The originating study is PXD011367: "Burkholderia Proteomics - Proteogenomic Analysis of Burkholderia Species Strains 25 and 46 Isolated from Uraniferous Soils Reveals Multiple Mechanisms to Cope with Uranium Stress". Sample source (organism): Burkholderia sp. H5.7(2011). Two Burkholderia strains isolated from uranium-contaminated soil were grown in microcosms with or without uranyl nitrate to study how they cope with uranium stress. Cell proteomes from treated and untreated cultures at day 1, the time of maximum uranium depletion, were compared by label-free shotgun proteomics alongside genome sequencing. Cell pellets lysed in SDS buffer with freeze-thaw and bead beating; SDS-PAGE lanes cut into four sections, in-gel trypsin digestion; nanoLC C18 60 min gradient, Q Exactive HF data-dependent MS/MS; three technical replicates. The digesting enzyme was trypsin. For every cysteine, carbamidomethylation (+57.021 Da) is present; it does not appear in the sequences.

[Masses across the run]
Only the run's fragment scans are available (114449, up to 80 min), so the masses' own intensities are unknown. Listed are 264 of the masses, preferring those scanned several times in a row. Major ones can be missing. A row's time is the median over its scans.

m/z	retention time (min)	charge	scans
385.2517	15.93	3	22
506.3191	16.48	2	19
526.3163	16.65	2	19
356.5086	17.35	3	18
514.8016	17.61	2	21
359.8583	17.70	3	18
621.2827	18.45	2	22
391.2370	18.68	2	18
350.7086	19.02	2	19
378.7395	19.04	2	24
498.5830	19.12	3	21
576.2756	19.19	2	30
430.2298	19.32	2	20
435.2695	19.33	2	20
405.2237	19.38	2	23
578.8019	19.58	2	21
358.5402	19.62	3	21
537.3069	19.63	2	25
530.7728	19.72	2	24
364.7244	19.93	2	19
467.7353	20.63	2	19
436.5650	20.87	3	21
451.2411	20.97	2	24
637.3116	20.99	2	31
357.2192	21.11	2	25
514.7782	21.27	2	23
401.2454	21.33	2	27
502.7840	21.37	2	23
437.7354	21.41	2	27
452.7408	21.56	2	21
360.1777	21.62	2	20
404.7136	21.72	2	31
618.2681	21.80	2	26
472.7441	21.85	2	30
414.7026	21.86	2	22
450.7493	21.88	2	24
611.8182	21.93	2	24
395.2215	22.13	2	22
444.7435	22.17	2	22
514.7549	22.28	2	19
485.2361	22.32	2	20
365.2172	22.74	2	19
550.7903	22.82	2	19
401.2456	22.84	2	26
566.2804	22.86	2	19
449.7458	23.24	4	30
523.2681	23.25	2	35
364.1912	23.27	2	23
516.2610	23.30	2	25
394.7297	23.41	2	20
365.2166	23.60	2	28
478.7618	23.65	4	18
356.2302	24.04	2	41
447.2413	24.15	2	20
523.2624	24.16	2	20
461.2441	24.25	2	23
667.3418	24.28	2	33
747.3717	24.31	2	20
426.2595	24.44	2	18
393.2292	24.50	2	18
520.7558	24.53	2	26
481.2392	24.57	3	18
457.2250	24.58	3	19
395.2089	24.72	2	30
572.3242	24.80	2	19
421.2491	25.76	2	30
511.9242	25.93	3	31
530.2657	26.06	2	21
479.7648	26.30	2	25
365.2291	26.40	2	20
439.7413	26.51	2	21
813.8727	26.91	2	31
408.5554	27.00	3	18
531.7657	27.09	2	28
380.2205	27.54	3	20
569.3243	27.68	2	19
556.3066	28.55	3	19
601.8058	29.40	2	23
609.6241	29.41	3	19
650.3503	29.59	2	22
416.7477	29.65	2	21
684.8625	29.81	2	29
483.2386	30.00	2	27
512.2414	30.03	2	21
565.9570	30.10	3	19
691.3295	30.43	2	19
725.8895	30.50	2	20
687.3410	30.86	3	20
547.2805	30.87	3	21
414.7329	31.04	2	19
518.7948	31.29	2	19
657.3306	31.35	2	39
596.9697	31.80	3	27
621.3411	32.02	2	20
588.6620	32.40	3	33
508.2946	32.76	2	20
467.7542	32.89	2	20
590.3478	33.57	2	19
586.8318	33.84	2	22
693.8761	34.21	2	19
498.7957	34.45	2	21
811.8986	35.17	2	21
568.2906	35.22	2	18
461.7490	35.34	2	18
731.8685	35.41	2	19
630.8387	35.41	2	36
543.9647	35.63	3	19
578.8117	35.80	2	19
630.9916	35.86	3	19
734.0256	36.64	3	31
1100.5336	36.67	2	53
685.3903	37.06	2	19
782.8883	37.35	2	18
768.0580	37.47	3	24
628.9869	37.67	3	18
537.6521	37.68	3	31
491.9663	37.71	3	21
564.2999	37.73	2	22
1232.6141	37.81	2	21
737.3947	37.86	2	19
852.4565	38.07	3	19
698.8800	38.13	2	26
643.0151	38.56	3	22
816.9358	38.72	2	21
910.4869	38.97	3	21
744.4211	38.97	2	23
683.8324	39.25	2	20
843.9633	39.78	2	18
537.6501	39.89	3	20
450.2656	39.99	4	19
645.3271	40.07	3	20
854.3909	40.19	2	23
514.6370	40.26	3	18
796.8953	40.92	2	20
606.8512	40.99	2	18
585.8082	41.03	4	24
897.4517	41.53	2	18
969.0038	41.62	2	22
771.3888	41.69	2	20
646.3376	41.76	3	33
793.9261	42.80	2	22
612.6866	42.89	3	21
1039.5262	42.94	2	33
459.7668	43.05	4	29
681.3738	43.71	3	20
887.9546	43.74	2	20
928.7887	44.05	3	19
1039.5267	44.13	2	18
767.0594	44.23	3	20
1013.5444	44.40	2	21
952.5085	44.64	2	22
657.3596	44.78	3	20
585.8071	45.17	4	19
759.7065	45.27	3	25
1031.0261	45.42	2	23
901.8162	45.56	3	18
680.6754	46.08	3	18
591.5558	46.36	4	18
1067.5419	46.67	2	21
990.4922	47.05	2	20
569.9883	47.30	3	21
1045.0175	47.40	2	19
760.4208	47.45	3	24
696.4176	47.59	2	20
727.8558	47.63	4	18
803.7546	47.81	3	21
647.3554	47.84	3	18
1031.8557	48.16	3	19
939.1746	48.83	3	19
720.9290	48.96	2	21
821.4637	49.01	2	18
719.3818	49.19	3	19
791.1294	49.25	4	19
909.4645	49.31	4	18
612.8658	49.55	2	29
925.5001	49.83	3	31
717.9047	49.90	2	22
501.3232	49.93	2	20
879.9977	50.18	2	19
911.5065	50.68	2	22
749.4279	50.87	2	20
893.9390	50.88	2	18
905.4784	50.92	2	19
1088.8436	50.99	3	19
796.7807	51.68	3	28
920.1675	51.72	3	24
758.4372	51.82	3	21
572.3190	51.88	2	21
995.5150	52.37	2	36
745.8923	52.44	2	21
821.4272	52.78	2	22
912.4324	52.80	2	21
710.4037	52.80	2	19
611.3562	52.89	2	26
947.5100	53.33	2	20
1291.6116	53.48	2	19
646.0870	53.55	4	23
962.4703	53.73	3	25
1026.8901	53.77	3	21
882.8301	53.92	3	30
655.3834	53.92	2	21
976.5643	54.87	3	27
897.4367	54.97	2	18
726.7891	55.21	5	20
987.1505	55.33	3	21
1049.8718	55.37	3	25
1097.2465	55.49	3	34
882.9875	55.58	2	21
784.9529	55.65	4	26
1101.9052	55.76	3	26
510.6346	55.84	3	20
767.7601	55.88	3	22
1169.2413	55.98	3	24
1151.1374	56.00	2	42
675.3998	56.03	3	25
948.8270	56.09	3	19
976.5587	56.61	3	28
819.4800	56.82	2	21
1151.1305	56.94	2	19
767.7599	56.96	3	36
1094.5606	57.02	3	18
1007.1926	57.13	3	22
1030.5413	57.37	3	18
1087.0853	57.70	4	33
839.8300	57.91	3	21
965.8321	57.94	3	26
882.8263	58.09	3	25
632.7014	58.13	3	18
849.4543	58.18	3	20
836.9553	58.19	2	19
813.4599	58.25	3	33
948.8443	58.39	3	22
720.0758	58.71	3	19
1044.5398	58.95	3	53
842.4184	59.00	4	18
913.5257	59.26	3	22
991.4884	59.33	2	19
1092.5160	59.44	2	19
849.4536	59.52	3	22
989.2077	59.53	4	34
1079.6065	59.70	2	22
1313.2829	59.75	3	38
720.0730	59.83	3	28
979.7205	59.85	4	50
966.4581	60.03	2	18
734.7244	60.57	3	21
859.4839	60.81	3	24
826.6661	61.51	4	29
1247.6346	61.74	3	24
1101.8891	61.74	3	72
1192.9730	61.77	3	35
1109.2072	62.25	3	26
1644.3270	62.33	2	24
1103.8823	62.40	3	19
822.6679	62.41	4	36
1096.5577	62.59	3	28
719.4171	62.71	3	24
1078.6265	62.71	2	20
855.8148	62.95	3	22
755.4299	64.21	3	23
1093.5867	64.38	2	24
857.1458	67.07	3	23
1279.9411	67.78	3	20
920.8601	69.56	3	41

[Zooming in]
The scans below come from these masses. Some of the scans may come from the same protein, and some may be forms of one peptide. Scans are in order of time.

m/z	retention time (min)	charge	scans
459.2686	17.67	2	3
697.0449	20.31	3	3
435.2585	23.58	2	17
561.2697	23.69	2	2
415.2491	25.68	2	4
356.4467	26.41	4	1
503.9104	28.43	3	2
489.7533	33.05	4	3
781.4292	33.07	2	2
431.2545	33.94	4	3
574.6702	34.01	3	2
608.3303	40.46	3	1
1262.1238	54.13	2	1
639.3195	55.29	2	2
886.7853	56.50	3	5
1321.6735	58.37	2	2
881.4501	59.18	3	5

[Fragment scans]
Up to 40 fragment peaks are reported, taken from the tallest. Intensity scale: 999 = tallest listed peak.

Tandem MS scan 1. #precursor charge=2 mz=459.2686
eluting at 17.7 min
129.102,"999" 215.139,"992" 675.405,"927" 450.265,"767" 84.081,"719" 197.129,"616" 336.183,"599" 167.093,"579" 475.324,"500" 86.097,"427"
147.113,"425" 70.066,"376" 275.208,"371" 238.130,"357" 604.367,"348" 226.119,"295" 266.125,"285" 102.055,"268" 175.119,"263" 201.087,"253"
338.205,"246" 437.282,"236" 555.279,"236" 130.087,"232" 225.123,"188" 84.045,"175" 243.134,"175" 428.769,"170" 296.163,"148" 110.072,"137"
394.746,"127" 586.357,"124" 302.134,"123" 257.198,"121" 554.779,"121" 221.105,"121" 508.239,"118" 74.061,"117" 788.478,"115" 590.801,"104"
Peak annotations: nothing assigned
Ranked matches: none found

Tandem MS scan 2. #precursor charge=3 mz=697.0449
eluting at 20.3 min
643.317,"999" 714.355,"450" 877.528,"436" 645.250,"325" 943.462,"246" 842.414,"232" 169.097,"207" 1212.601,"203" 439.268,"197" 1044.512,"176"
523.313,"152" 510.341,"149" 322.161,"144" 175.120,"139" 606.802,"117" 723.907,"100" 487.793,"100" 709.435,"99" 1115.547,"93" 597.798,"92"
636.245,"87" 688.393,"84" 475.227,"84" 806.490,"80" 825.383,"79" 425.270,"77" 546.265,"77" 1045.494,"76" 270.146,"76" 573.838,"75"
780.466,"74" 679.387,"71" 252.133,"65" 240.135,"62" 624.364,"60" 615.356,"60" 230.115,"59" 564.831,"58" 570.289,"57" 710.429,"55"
Peak annotations: nothing assigned
Ranked matches: no peptide assigned

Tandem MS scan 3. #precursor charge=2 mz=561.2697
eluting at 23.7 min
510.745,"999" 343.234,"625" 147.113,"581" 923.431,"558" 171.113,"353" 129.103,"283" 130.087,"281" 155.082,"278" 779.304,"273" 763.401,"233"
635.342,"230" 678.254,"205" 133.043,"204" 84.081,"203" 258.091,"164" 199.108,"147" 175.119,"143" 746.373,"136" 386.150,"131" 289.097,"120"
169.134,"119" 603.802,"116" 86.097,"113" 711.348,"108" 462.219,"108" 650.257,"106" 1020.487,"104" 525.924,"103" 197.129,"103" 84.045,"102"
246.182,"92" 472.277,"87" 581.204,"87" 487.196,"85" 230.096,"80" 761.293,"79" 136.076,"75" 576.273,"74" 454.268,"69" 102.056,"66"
Peak annotations:
- 147.113: y1 +K
- 246.182: y2 +V
- 343.234: y3 +P
- 472.277: y4 +E
- 635.342: y5 +Y
- 763.401: y6 +Q
- 923.431: y7 +C
- 462.219: y7 2+
- 1020.487: y8 +P
- 510.745: y8 2+
- 199.108: b2 +TP
- 487.196: b4 +CQ
- 650.257: b5 +Y
- 779.304: b6 +E
- 129.103: y1-H2O
- 130.087: y1-NH3
- 454.268: y4-H2O
- 746.373: y6-NH3
- 761.293: b6-H2O
- 171.113: a2
- 169.134: int(PV-CO)
- 197.129: int(PV)
- 230.096: int(PC-CO)
- 258.091: int(PC)
- 289.097: int(CQ)
- 386.150: int(PCQ)
- 581.204: int(CQYE)
- 678.254: int(PCQYE)
- 84.045: imm. E-H2O
- 84.081: imm. K-NH3
- 102.056: imm. E
- 133.043: imm. C(cam)
- 136.076: imm. Y
Ranked matches:
* TPCQYEPVK | 0.99

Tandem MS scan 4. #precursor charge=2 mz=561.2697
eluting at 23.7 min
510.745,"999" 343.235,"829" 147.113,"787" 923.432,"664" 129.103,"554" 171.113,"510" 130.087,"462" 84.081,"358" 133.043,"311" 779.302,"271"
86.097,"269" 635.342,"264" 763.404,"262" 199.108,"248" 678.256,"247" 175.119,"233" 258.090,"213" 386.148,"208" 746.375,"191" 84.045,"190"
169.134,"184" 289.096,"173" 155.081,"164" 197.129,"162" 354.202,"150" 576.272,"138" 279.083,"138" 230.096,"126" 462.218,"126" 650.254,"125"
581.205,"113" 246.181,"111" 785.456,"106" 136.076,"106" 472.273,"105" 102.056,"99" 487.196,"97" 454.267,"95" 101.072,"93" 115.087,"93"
Same precursor as scan 3 and at about the same time. The peaks in common include that scan's y2, y3, y4, y5, y6, y7, y7 2+ and y8 2+.
Peak annotations:
- 147.113: y1 +K
- 246.181: y2 +V
- 343.235: y3 +P
- 472.273: y4 +E
- 635.342: y5 +Y
- 763.404: y6 +Q
- 923.432: y7 +C
- 462.218: y7 2+
- 510.745: y8 2+ +P
- 199.108: b2 +TP
- 487.196: b4 +CQ
- 650.254: b5 +Y
- 779.302: b6 +E
- 129.103: y1-H2O
- 130.087: y1-NH3
- 454.267: y4-H2O
- 746.375: y6-NH3
- 171.113: a2
- 169.134: int(PV-CO)
- 197.129: int(PV)
- 230.096: int(PC-CO)
- 258.090: int(PC)
- 289.096: int(CQ)
- 386.148: int(PCQ)
- 581.205: int(CQYE)
- 678.256: int(PCQYE)
- 84.045: imm. E-H2O
- 84.081: imm. K-NH3
- 101.072: imm. Q
- 102.056: imm. E
- 133.043: imm. C(cam)
- 136.076: imm. Y
Ranked matches:
* TPCQYEPVK | 0.99

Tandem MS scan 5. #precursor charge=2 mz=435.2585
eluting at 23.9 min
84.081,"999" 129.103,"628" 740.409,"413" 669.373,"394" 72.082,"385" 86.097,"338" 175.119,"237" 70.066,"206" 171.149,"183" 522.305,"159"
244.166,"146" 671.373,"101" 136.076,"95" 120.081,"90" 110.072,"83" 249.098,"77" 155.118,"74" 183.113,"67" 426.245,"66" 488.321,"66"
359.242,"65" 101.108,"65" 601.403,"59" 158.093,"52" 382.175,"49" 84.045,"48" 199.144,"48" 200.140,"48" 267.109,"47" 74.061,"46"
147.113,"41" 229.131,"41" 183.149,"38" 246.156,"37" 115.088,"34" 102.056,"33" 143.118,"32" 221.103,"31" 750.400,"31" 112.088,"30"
Peak annotations:
- 175.119: y1 +R
- 246.156: y2 +A
- 359.242: y3 +I
- 522.305: y4 +Y
- 669.373: y5 +F
- 740.409: y6 +A
- 200.140: b2 +KA
- 158.093: y1-NH3
- 229.131: y2-NH3
- 183.113: b2-NH3
- 101.108: a1
- 426.245: parent-NH3 2+
- 382.175: int(AFY)
- 84.081: imm. K-NH3
- 86.097: imm. L/I
- 112.088: imm. R-NH3
- 120.081: imm. F
- 136.076: imm. Y
Ranked matches:
* KAFYIAR isolated at M+1 | 0.99

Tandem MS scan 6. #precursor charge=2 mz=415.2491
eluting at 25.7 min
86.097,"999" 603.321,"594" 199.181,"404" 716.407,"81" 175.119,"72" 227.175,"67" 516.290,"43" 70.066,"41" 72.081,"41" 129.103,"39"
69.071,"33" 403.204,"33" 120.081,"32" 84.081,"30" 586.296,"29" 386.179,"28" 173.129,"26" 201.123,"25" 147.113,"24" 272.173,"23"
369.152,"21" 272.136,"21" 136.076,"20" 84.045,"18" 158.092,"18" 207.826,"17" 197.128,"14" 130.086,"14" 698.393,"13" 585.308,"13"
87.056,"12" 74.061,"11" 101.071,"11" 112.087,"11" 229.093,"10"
Peak annotations:
- 175.119: y1 +R
- 403.204: y3 +NN
- 516.290: y4 +L
- 603.321: y5 +S
- 716.407: y6 +I
- 227.175: b2 +II
- 158.092: y1-NH3
- 272.136: y2-NH3
- 386.179: y3-NH3
- 585.308: y5-H2O
- 586.296: y5-NH3
- 698.393: y6-H2O
- 199.181: a2
- 173.129: int(IS-CO)
- 201.123: int(IS)
- 229.093: int(NN)
- 86.097: imm. L/I
- 87.056: imm. N
- 112.087: imm. R-NH3
Ranked matches:
* IISLNNR | 0.90

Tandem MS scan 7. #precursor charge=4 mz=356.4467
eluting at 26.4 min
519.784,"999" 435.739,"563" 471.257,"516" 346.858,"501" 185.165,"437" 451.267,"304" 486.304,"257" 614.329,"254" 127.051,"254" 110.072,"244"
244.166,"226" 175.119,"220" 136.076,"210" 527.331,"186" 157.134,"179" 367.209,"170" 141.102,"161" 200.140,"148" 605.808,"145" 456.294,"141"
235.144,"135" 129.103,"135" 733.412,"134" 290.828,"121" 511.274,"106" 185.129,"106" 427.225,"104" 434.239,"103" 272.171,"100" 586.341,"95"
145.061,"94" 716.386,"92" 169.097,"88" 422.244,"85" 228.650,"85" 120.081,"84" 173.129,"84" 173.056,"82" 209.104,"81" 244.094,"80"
Peak annotations:
- 175.119: y1 +R
- 272.171: y2 +P
- 586.341: y5 +ASR
- 733.412: y6 +F
- 367.209: y6 2+
- 435.739: y7 2+ +H
- 290.828: y7 3+
- 471.257: y8 2+ +A
- 519.784: y9 2+ +P
- 346.858: y9 3+
- 605.808: y11 2+ +GD
- 716.386: y6-NH3
- 427.225: y7-NH3 2+
- 511.274: y9-NH3 2+
- 185.165: a2
- 141.102: int(PA-CO)
- 145.061: int(GD-CO)
- 169.097: int(PA)
- 173.056: int(GD)
- 209.104: int(AH)
- 110.072: imm. H
- 120.081: imm. F
Ranked matches:
* VIGDPAHFASRPR | 0.99

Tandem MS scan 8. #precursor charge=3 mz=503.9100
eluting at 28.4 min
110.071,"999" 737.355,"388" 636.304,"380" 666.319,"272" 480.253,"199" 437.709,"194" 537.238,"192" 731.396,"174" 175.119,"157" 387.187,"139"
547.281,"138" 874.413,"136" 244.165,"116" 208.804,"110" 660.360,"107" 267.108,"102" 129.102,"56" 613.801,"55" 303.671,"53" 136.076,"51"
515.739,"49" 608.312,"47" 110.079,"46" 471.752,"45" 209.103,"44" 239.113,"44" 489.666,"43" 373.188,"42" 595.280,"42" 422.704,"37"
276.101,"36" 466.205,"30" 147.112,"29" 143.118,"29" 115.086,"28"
Peak annotations:
- 175.119: y1 +R
- 480.253: y4 +AYA
- 595.280: y5 +D
- 666.319: y6 +A
- 737.355: y7 +A
- 874.413: y8 +H
- 437.709: y8 2+
- 267.108: b2 +HE
- 466.205: b4 +QA
- 537.238: b5 +A
- 636.304: b6 +V
- 387.187: b7 2+ +H
- 422.704: b8 2+ +A
- 515.739: b10 2+ +AD
- 613.801: y12-NH3 2+
- 239.113: a2
- 608.312: a6
- 209.103: int(HA)
- 110.071: imm. H
- 136.076: imm. Y
Ranked matches:
* HEQAAVHAADAYAR | 0.99

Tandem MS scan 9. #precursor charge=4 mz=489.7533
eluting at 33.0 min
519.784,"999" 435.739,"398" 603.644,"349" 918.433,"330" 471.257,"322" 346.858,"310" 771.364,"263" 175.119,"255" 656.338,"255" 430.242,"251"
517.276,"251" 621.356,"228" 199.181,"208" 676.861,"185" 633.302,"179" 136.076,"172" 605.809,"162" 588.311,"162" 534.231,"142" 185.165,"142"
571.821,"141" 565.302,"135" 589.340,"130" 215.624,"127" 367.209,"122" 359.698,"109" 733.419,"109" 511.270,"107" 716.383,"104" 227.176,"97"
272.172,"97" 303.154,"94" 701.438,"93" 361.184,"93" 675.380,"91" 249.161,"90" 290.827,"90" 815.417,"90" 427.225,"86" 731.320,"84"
Compared with scan 7, this peptide measures about 533.23 Da heavier. The peaks in common include scan 7's y6, y6 2+, y7 2+, y7 3+, y8 2+, y9 2+, y9 3+ and y11 2+.
Peak annotations:
- 175.119: y1 +R
- 272.172: y2 +P
- 733.419: y6
- 367.209: y6 2+
- 435.739: y7 2+ +H
- 290.827: y7 3+
- 471.257: y8 2+ +A
- 519.784: y9 2+ +P
- 346.858: y9 3+
- 605.809: y11 2+ +GD
- 565.302: y15 3+
- 603.644: y16 3+ +D
- 534.231: b4
- 633.302: b5 +V
- 918.433: b8 +IGD
- 716.383: y6-NH3
- 427.225: y7-NH3 2+
- 511.270: y9-NH3 2+
Ranked matches:
* FDDRVIGDPAHFASRPR | 0.99

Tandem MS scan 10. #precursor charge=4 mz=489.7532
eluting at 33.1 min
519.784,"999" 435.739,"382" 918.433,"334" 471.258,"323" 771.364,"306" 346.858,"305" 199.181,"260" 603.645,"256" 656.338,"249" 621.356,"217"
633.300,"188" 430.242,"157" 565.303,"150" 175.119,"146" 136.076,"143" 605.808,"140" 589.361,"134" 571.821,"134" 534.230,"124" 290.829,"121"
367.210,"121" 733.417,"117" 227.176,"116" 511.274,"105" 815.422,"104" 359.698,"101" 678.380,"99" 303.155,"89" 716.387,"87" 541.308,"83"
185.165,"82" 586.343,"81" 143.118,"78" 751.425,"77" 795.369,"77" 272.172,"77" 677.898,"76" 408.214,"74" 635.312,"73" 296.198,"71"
Same precursor as scan 9 and at about the same time. Shared peaks include that scan's y7 2+, y7 3+, y8 2+, y9 2+, y9 3+, y11 2+, y15 3+ and y16 3+.
Peak annotations:
- 175.119: y1 +R
- 272.172: y2 +P
- 586.343: y5 +ASR
- 733.417: y6 +F
- 367.210: y6 2+
- 435.739: y7 2+ +H
- 290.829: y7 3+
- 471.258: y8 2+ +A
- 519.784: y9 2+ +P
- 346.858: y9 3+
- 605.808: y11 2+ +GD
- 565.303: y15 3+
- 603.645: y16 3+ +D
- 534.230: b4
- 633.300: b5 +V
- 918.433: b8 +IGD
- 716.387: y6-NH3
- 511.274: y9-NH3 2+
Ranked matches:
* FDDRVIGDPAHFASRPR | 0.99

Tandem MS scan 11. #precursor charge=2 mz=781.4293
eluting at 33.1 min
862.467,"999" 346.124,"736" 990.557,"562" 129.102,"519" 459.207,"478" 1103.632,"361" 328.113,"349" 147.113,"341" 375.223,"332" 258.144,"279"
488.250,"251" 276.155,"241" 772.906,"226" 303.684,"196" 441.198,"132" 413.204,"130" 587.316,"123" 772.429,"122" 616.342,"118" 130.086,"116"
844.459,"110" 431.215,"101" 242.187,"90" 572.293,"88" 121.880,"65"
Peak annotations:
- 147.113: y1 +K
- 276.155: y2 +E
- 375.223: y3 +V
- 862.467: y7
- 990.557: y8 +K
- 1103.632: y9 +I
- 346.124: b3 +ESE
- 459.207: b4 +I
- 572.293: b5 +I
- 129.102: y1-H2O
- 130.086: y1-NH3
- 258.144: y2-H2O
- 844.459: y7-H2O
- 328.113: b3-H2O
- 441.198: b4-H2O
- 431.215: a4
- 772.429: parent-H2O 2+
- 772.906: parent-NH3 2+
- 242.187: int(IK)
- 488.250: int(PQYV)
- 587.316: int(PQYVV)
Ranked matches:
* ESEIIKPQYVVEK | 0.99

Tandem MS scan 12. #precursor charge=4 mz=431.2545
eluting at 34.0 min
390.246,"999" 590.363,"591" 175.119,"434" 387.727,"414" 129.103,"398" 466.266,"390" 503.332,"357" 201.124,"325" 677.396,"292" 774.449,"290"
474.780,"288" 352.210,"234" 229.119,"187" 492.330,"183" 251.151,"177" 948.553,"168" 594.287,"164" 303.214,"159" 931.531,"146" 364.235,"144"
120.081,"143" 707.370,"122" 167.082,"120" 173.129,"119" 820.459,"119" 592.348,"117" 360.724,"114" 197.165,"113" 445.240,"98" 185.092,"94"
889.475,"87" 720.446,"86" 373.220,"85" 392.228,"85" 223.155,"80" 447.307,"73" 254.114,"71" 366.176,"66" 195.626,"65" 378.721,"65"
Peak annotations:
- 175.119: y1 +R
- 303.214: y2 +K
- 390.246: y3 +S
- 195.626: y3 2+
- 503.332: y4 +I
- 590.363: y5 +S
- 677.396: y6 +S
- 774.449: y7 +P
- 387.727: y7 2+
- 889.475: y8 +D
- 445.240: y8 2+
- 492.330: b4
- 720.446: b6 +ID
- 360.724: b6 2+
- 948.553: b8 +ID
- 474.780: b8 2+
- 373.220: y3-NH3
- 378.721: y7-H2O 2+
- 352.210: b6-NH3 2+
- 931.531: b8-NH3
- 466.266: b8-NH3 2+
- 167.082: int(PS-H2O)
- 173.129: int(SI-CO)
- 185.092: int(PS)
- 201.124: int(SI)
- 223.155: int(IH-CO)
- 229.119: int(ID)
- 251.151: int(IH)
- 364.235: int(IIH)
- 366.176: int(HID)
Ranked matches:
* KIIHIDIDPSSISKR | 0.99

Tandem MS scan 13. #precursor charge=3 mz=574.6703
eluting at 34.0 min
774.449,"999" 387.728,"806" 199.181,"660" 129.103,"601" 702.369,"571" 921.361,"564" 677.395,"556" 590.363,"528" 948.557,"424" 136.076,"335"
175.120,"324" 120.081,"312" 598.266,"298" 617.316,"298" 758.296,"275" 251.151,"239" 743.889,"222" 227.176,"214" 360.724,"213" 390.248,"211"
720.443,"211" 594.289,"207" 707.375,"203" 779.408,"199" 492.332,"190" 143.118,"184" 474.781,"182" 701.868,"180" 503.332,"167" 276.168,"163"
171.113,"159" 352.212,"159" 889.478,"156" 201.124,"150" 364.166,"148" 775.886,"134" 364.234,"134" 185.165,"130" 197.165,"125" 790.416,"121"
The same neutral mass as scan 12, in a different charge state and at about the same time. Recurring here: that scan's y1, y3, y4, y5, y6, y7, y7 2+ and y8.
Peak annotations:
- 175.120: y1 +R
- 390.248: y3 +SK
- 503.332: y4 +I
- 590.363: y5 +S
- 677.395: y6 +S
- 774.449: y7 +P
- 387.728: y7 2+
- 889.478: y8 +D
- 492.332: b4
- 720.443: b6 +ID
- 360.724: b6 2+
- 948.557: b8 +ID
- 474.781: b8 2+
- 352.212: b6-NH3 2+
- 199.181: int(II-CO)
- 201.124: int(SI)
- 227.176: int(II)
- 251.151: int(IH)
- 364.234: int(IIH)
Ranked matches:
* KIIHIDIDPSSISKR | 0.99

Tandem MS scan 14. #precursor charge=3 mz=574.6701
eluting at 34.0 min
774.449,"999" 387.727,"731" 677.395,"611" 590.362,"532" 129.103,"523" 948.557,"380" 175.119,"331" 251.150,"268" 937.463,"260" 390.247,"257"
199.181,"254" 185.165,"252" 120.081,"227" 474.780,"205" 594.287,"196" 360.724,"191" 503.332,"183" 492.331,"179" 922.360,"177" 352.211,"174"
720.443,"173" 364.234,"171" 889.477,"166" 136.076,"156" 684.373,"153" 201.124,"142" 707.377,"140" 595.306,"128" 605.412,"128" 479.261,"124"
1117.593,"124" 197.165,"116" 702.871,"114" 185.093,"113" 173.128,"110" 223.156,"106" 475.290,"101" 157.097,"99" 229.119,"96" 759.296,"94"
The same neutral mass as scan 12, at another charge and at about the same time. The peaks in common include that scan's y1, y3, y4, y5, y6, y7, y7 2+ and y8.
Peak annotations:
- 175.119: y1 +R
- 390.247: y3 +SK
- 503.332: y4 +I
- 590.362: y5 +S
- 677.395: y6 +S
- 774.449: y7 +P
- 387.727: y7 2+
- 889.477: y8 +D
- 1117.593: y10 +DI
- 684.373: y12 2+ +HI
- 492.331: b4
- 605.412: b5 +I
- 720.443: b6 +D
- 360.724: b6 2+
- 948.557: b8 +ID
- 474.780: b8 2+
- 352.211: b6-NH3 2+
- 157.097: int(PS-CO)
- 173.128: int(SI-CO)
- 185.093: int(PS)
- 201.124: int(SI)
- 223.156: int(IH-CO)
- 229.119: int(ID)
- 251.150: int(IH)
- 364.234: int(IIH)
- 479.261: int(IHID)
Ranked matches:
* KIIHIDIDPSSISKR | 0.99

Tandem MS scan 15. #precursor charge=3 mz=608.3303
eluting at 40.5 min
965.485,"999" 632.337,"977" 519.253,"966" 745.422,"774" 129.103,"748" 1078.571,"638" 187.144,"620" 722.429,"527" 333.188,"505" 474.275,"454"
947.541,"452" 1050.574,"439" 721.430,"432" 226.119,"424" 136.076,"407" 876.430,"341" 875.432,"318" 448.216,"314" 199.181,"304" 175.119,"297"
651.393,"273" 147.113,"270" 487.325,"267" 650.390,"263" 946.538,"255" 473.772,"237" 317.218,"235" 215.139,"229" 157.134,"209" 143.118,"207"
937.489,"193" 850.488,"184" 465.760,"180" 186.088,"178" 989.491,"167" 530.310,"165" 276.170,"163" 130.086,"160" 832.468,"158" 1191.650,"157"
Peak annotations:
- 175.119: y1 +R
- 333.188: y3 +AS
- 448.216: y4 +D
- 519.253: y5 +A
- 632.337: y6 +L
- 745.422: y7 +I
- 530.310: b4
- 965.485: b9
- 1078.571: b10 +I
- 1191.650: b11 +I
- 937.489: a9
- 1050.574: a10
- 136.076: imm. Y
Ranked matches:
* RPYIYTGGGIILADASR | 0.99
Another precursor seems to contribute: FKLDANADPQAYGIGIK (3+), giving y1 147.113, b2 276.170, y3 317.218, y5 487.325, y6 650.390, y7 721.430, b8 875.432, y9 946.538

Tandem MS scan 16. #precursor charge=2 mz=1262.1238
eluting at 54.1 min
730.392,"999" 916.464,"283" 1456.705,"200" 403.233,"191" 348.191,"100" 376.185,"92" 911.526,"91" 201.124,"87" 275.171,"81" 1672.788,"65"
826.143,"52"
Peak annotations:
- 275.171: y3 +AGK
- 403.233: y4 +Q
- 730.392: y7 +PMV
- 916.464: y8 +W
- 1456.705: y13
- 1672.788: y15 +TD
- 201.124: b2 +TV
- 348.191: b3 +F
- 376.185: int(FLD)
Ranked matches:
* TVFLDFQTDPTENVWPMVQAGK | 0.90

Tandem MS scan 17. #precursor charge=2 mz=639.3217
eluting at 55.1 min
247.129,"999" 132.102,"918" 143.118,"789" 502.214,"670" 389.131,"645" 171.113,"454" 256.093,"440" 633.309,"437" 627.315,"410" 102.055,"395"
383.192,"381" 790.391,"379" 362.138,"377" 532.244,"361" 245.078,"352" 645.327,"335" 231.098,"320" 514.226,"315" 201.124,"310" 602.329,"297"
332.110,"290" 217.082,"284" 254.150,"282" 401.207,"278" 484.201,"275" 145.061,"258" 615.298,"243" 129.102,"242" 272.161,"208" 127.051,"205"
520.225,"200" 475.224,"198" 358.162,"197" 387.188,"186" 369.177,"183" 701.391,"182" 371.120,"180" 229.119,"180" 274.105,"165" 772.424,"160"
Peak annotations:
- 132.102: y1 +L
- 247.129: y2 +D
- 520.225: y5 +GSE
- 633.309: y6 +L
- 171.113: b2 +GI
- 272.161: b3 +T
- 401.207: b4 +E
- 532.244: b5 +M
- 645.327: b6 +L
- 229.119: y2-H2O
- 358.162: y3-H2O
- 502.214: y5-H2O
- 615.298: y6-H2O
- 254.150: b3-H2O
- 383.192: b4-H2O
- 627.315: b6-H2O
- 143.118: a2
- 127.051: int(GS-H2O)
- 145.061: int(GS)
- 217.082: int(SE)
- 231.098: int(TE)
- 245.078: int(ED)
- 256.093: int(GSE-H2O)
- 274.105: int(GSE)
- 332.110: int(SED)
- 362.138: int(TEM)
- 387.188: int(LGSE)
- 389.131: int(GSED)
- 475.224: int(ITEM)
- 102.055: imm. E
Ranked matches:
* GITEMLLGSEDL | 0.99

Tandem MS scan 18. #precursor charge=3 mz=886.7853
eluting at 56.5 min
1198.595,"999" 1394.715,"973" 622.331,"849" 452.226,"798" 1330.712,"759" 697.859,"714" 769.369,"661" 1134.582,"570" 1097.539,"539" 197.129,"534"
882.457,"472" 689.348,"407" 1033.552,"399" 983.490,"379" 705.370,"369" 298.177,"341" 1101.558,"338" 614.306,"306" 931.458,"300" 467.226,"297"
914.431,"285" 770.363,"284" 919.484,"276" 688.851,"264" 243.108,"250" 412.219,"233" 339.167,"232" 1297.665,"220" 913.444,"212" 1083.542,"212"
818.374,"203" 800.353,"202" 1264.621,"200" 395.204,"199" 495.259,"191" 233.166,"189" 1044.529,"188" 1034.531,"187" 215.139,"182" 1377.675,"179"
Peak annotations:
- 395.204: y3 +GYR
- 452.226: y4 +G
- 622.331: y6 +GL
- 769.369: y7 +M[+15.9949]
- 882.457: y8 +L
- 983.490: y9 +T
- 1097.539: y10 +N
- 1198.595: y11 +T
- 1297.665: y12 +V
- 1394.715: y13 +P
- 697.859: y13 2+
- 818.374: b7
- 931.458: b8 +L
- 1044.529: b9 +L
- 1101.558: b10 +G
- 1264.621: b11 +Y
- 705.370: y7-CH4SO
- 1330.712: y13-CH4SO
- 1377.675: y13-NH3
- 688.851: y13-H2O 2+
- 689.348: y13-NH3 2+
- 339.167: b3-H2O
- 467.226: b4-H2O
- 800.353: b7-H2O
- 913.444: b8-H2O
- 914.431: b8-NH3
- 1083.542: b10-H2O
- 215.139: a2
- 197.129: int(PV)
- 243.108: int(NQ)
- 298.177: int(PVT)
- 412.219: int(PVTN)
Ranked matches:
* ELNQFADLLGYPVTNTLM[+15.9949]GLGGYR | 0.99

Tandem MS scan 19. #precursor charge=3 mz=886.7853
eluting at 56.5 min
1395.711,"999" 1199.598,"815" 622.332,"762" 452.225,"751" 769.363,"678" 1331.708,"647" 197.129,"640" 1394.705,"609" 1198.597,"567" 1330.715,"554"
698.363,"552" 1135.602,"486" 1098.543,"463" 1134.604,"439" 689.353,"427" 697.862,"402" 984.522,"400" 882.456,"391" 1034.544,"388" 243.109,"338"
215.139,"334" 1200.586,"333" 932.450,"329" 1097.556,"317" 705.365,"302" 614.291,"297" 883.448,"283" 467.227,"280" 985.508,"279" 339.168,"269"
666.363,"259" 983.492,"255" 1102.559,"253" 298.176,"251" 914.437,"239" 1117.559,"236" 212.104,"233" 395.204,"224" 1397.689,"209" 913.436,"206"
Same precursor as scan 18 and at about the same time. The peaks in common include that scan's y6, y7, y8, y9, y10, y11, y13 and y13 2+.
Peak annotations:
- 395.204: y3 +GYR
- 452.225: y4 +G
- 622.332: y6 +GL
- 769.363: y7 +M[+15.9949]
- 882.456: y8 +L
- 983.492: y9 +T
- 1097.556: y10 +N
- 1198.597: y11 +T
- 1394.705: y13 +PV
- 697.862: y13 2+
- 705.365: y7-CH4SO
- 1330.715: y13-CH4SO
- 689.353: y13-NH3 2+
- 1199.598: y22-H2O 2+
- 339.168: b3-H2O
- 467.227: b4-H2O
- 614.291: b5-H2O
- 913.436: b8-H2O
- 914.437: b8-NH3
- 215.139: a2
- 197.129: int(PV)
- 243.109: int(NQ)
- 298.176: int(PVT)
- 698.363: y13 2+ M+1
- 1331.708: y13-CH4SO M+1
- 1395.711: y13 M+1
Ranked matches:
* ELNQFADLLGYPVTNTLM[+15.9949]GLGGYR | 0.90

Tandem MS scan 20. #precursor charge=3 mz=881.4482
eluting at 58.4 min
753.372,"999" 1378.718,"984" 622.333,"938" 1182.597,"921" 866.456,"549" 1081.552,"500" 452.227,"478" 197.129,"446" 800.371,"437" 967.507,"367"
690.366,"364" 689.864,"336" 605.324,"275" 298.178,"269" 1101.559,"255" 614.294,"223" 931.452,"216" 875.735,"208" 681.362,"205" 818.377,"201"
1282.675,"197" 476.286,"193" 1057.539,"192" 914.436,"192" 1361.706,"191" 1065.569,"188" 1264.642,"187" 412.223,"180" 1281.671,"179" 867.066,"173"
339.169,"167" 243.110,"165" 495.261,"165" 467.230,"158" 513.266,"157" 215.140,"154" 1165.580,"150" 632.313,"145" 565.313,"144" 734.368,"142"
Against scan 18, the neutral mass is about 16.01 Da lighter. Recurring here: that scan's b7, b8, b10, b11, y4 and y6. Shifted by that mass: scan 18's y7 to 753.372, y8 to 866.456, y11 to 1182.597, y12 to 1281.671, y13 to 1378.718.
Peak annotations:
- 452.227: y4
- 565.313: y5 +L
- 622.333: y6 +G
- 753.372: y7 +M
- 866.456: y8 +L
- 967.507: y9 +T
- 1081.552: y10 +N
- 1182.597: y11 +T
- 1281.671: y12 +V
- 1378.718: y13 +P
- 689.864: y13 2+
- 632.313: b5
- 818.377: b7 +AD
- 931.452: b8 +L
- 1101.559: b10 +LG
- 1264.642: b11 +Y
- 1165.580: y11-NH3
- 1361.706: y13-NH3
- 339.169: b3-H2O
- 467.230: b4-H2O
- 614.294: b5-H2O
- 800.371: b7-H2O
- 914.436: b8-NH3
- 215.140: a2
- 197.129: int(PV)
- 243.110: int(NQ)
- 298.178: int(PVT)
- 412.223: int(PVTN)
- 513.266: int(PVTNT)
- 690.366: y13 2+ M+1
- 1282.675: y12 M+1
Ranked matches:
* ELNQFADLLGYPVTNTLMGLGGYR | 0.99

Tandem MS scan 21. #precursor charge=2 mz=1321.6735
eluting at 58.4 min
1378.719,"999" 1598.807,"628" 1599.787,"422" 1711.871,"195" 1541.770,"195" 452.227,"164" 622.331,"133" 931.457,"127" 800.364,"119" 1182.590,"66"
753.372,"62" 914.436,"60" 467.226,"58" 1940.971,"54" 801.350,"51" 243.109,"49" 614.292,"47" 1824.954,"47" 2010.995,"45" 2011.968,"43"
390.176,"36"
Same neutral mass as scan 20, at another charge and at about the same time. Shared peaks include that scan's b8, y4, y6, y7, y11 and y13.
Peak annotations:
- 452.227: y4
- 622.331: y6 +GL
- 753.372: y7 +M
- 1182.590: y11
- 1378.719: y13 +PV
- 1541.770: y14 +Y
- 1598.807: y15 +G
- 1711.871: y16 +L
- 1824.954: y17 +L
- 2010.995: y19 +AD
- 931.457: b8
- 467.226: b4-H2O
- 614.292: b5-H2O
- 800.364: b7-H2O
- 801.350: b7-NH3
- 914.436: b8-NH3
- 243.109: int(NQ)
- 390.176: int(NQF)
Ranked matches:
* ELNQFADLLGYPVTNTLMGLGGYR | 0.90

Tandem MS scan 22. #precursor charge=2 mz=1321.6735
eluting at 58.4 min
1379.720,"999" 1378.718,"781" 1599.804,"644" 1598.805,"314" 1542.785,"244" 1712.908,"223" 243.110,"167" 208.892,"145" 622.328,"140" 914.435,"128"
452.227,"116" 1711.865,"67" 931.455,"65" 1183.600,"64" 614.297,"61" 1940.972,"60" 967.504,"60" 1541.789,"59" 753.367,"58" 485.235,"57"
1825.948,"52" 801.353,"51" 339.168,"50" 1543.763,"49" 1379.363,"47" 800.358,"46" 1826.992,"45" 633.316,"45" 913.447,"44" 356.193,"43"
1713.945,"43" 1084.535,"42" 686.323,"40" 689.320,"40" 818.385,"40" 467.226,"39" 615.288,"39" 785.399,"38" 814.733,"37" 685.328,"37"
Same precursor as scan 21 and at about the same time. Recurring here: that scan's b8, y4, y6, y7, y13, y14 and y15.
Peak annotations:
- 452.227: y4
- 622.328: y6 +GL
- 753.367: y7 +M
- 967.504: y9 +TL
- 1378.718: y13
- 1541.789: y14 +Y
- 1598.805: y15 +G
- 485.235: b4
- 931.455: b8
- 339.168: b3-H2O
- 467.226: b4-H2O
- 614.297: b5-H2O
- 685.328: b6-H2O
- 686.323: b6-NH3
- 800.358: b7-H2O
- 913.447: b8-H2O
- 914.435: b8-NH3
- 1084.535: b10-NH3
- 243.110: int(NQ)
- 356.193: int(LNQ)
- 1379.720: y13 M+1
Ranked matches:
* ELNQFADLLGYPVTNTLMGLGGYR | 0.90

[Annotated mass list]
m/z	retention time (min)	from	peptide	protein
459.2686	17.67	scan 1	unknown	-
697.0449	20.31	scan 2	unknown	-
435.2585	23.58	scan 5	KAFYIAR isolated at M+1	ilvB
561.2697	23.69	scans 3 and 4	TPCQYEPVK	ilvB
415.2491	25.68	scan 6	IISLNNR	ilvB
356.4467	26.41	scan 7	VIGDPAHFASRPR	ilvB
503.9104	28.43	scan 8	HEQAAVHAADAYAR	ilvB
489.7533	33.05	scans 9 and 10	FDDRVIGDPAHFASRPR	ilvB
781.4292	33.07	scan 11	ESEIIKPQYVVEK	ilvB
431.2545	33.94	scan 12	KIIHIDIDPSSISKR	ilvB
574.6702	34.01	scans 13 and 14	KIIHIDIDPSSISKR	ilvB
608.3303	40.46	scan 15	RPYIYTGGGIILADASR	ilvB
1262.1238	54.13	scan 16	TVFLDFQTDPTENVWPMVQAGK	ilvB
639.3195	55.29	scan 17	GITEMLLGSEDL	ilvB
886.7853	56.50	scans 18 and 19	ELNQFADLLGYPVTNTLM[+15.9949]GLGGYR	ilvB
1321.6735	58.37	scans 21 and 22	ELNQFADLLGYPVTNTLMGLGGYR	ilvB
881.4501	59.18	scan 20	ELNQFADLLGYPVTNTLMGLGGYR	ilvB

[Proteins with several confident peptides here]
- Scans 3, 4, 5, 6, 7, 8, 9, 10, 11, 12, 13, 14, 15, 16, 17, 18, 19, 20, 21 and 22: 12 peptides of Acetolactate synthase (ilvB, A0A2S8ITY6, Burkholderia cepacia). These scans cover residues 67-80, 161-167, 185-193, 223-263, 298-329, 384-396, 486-492 and 554-587 of its 587 residues.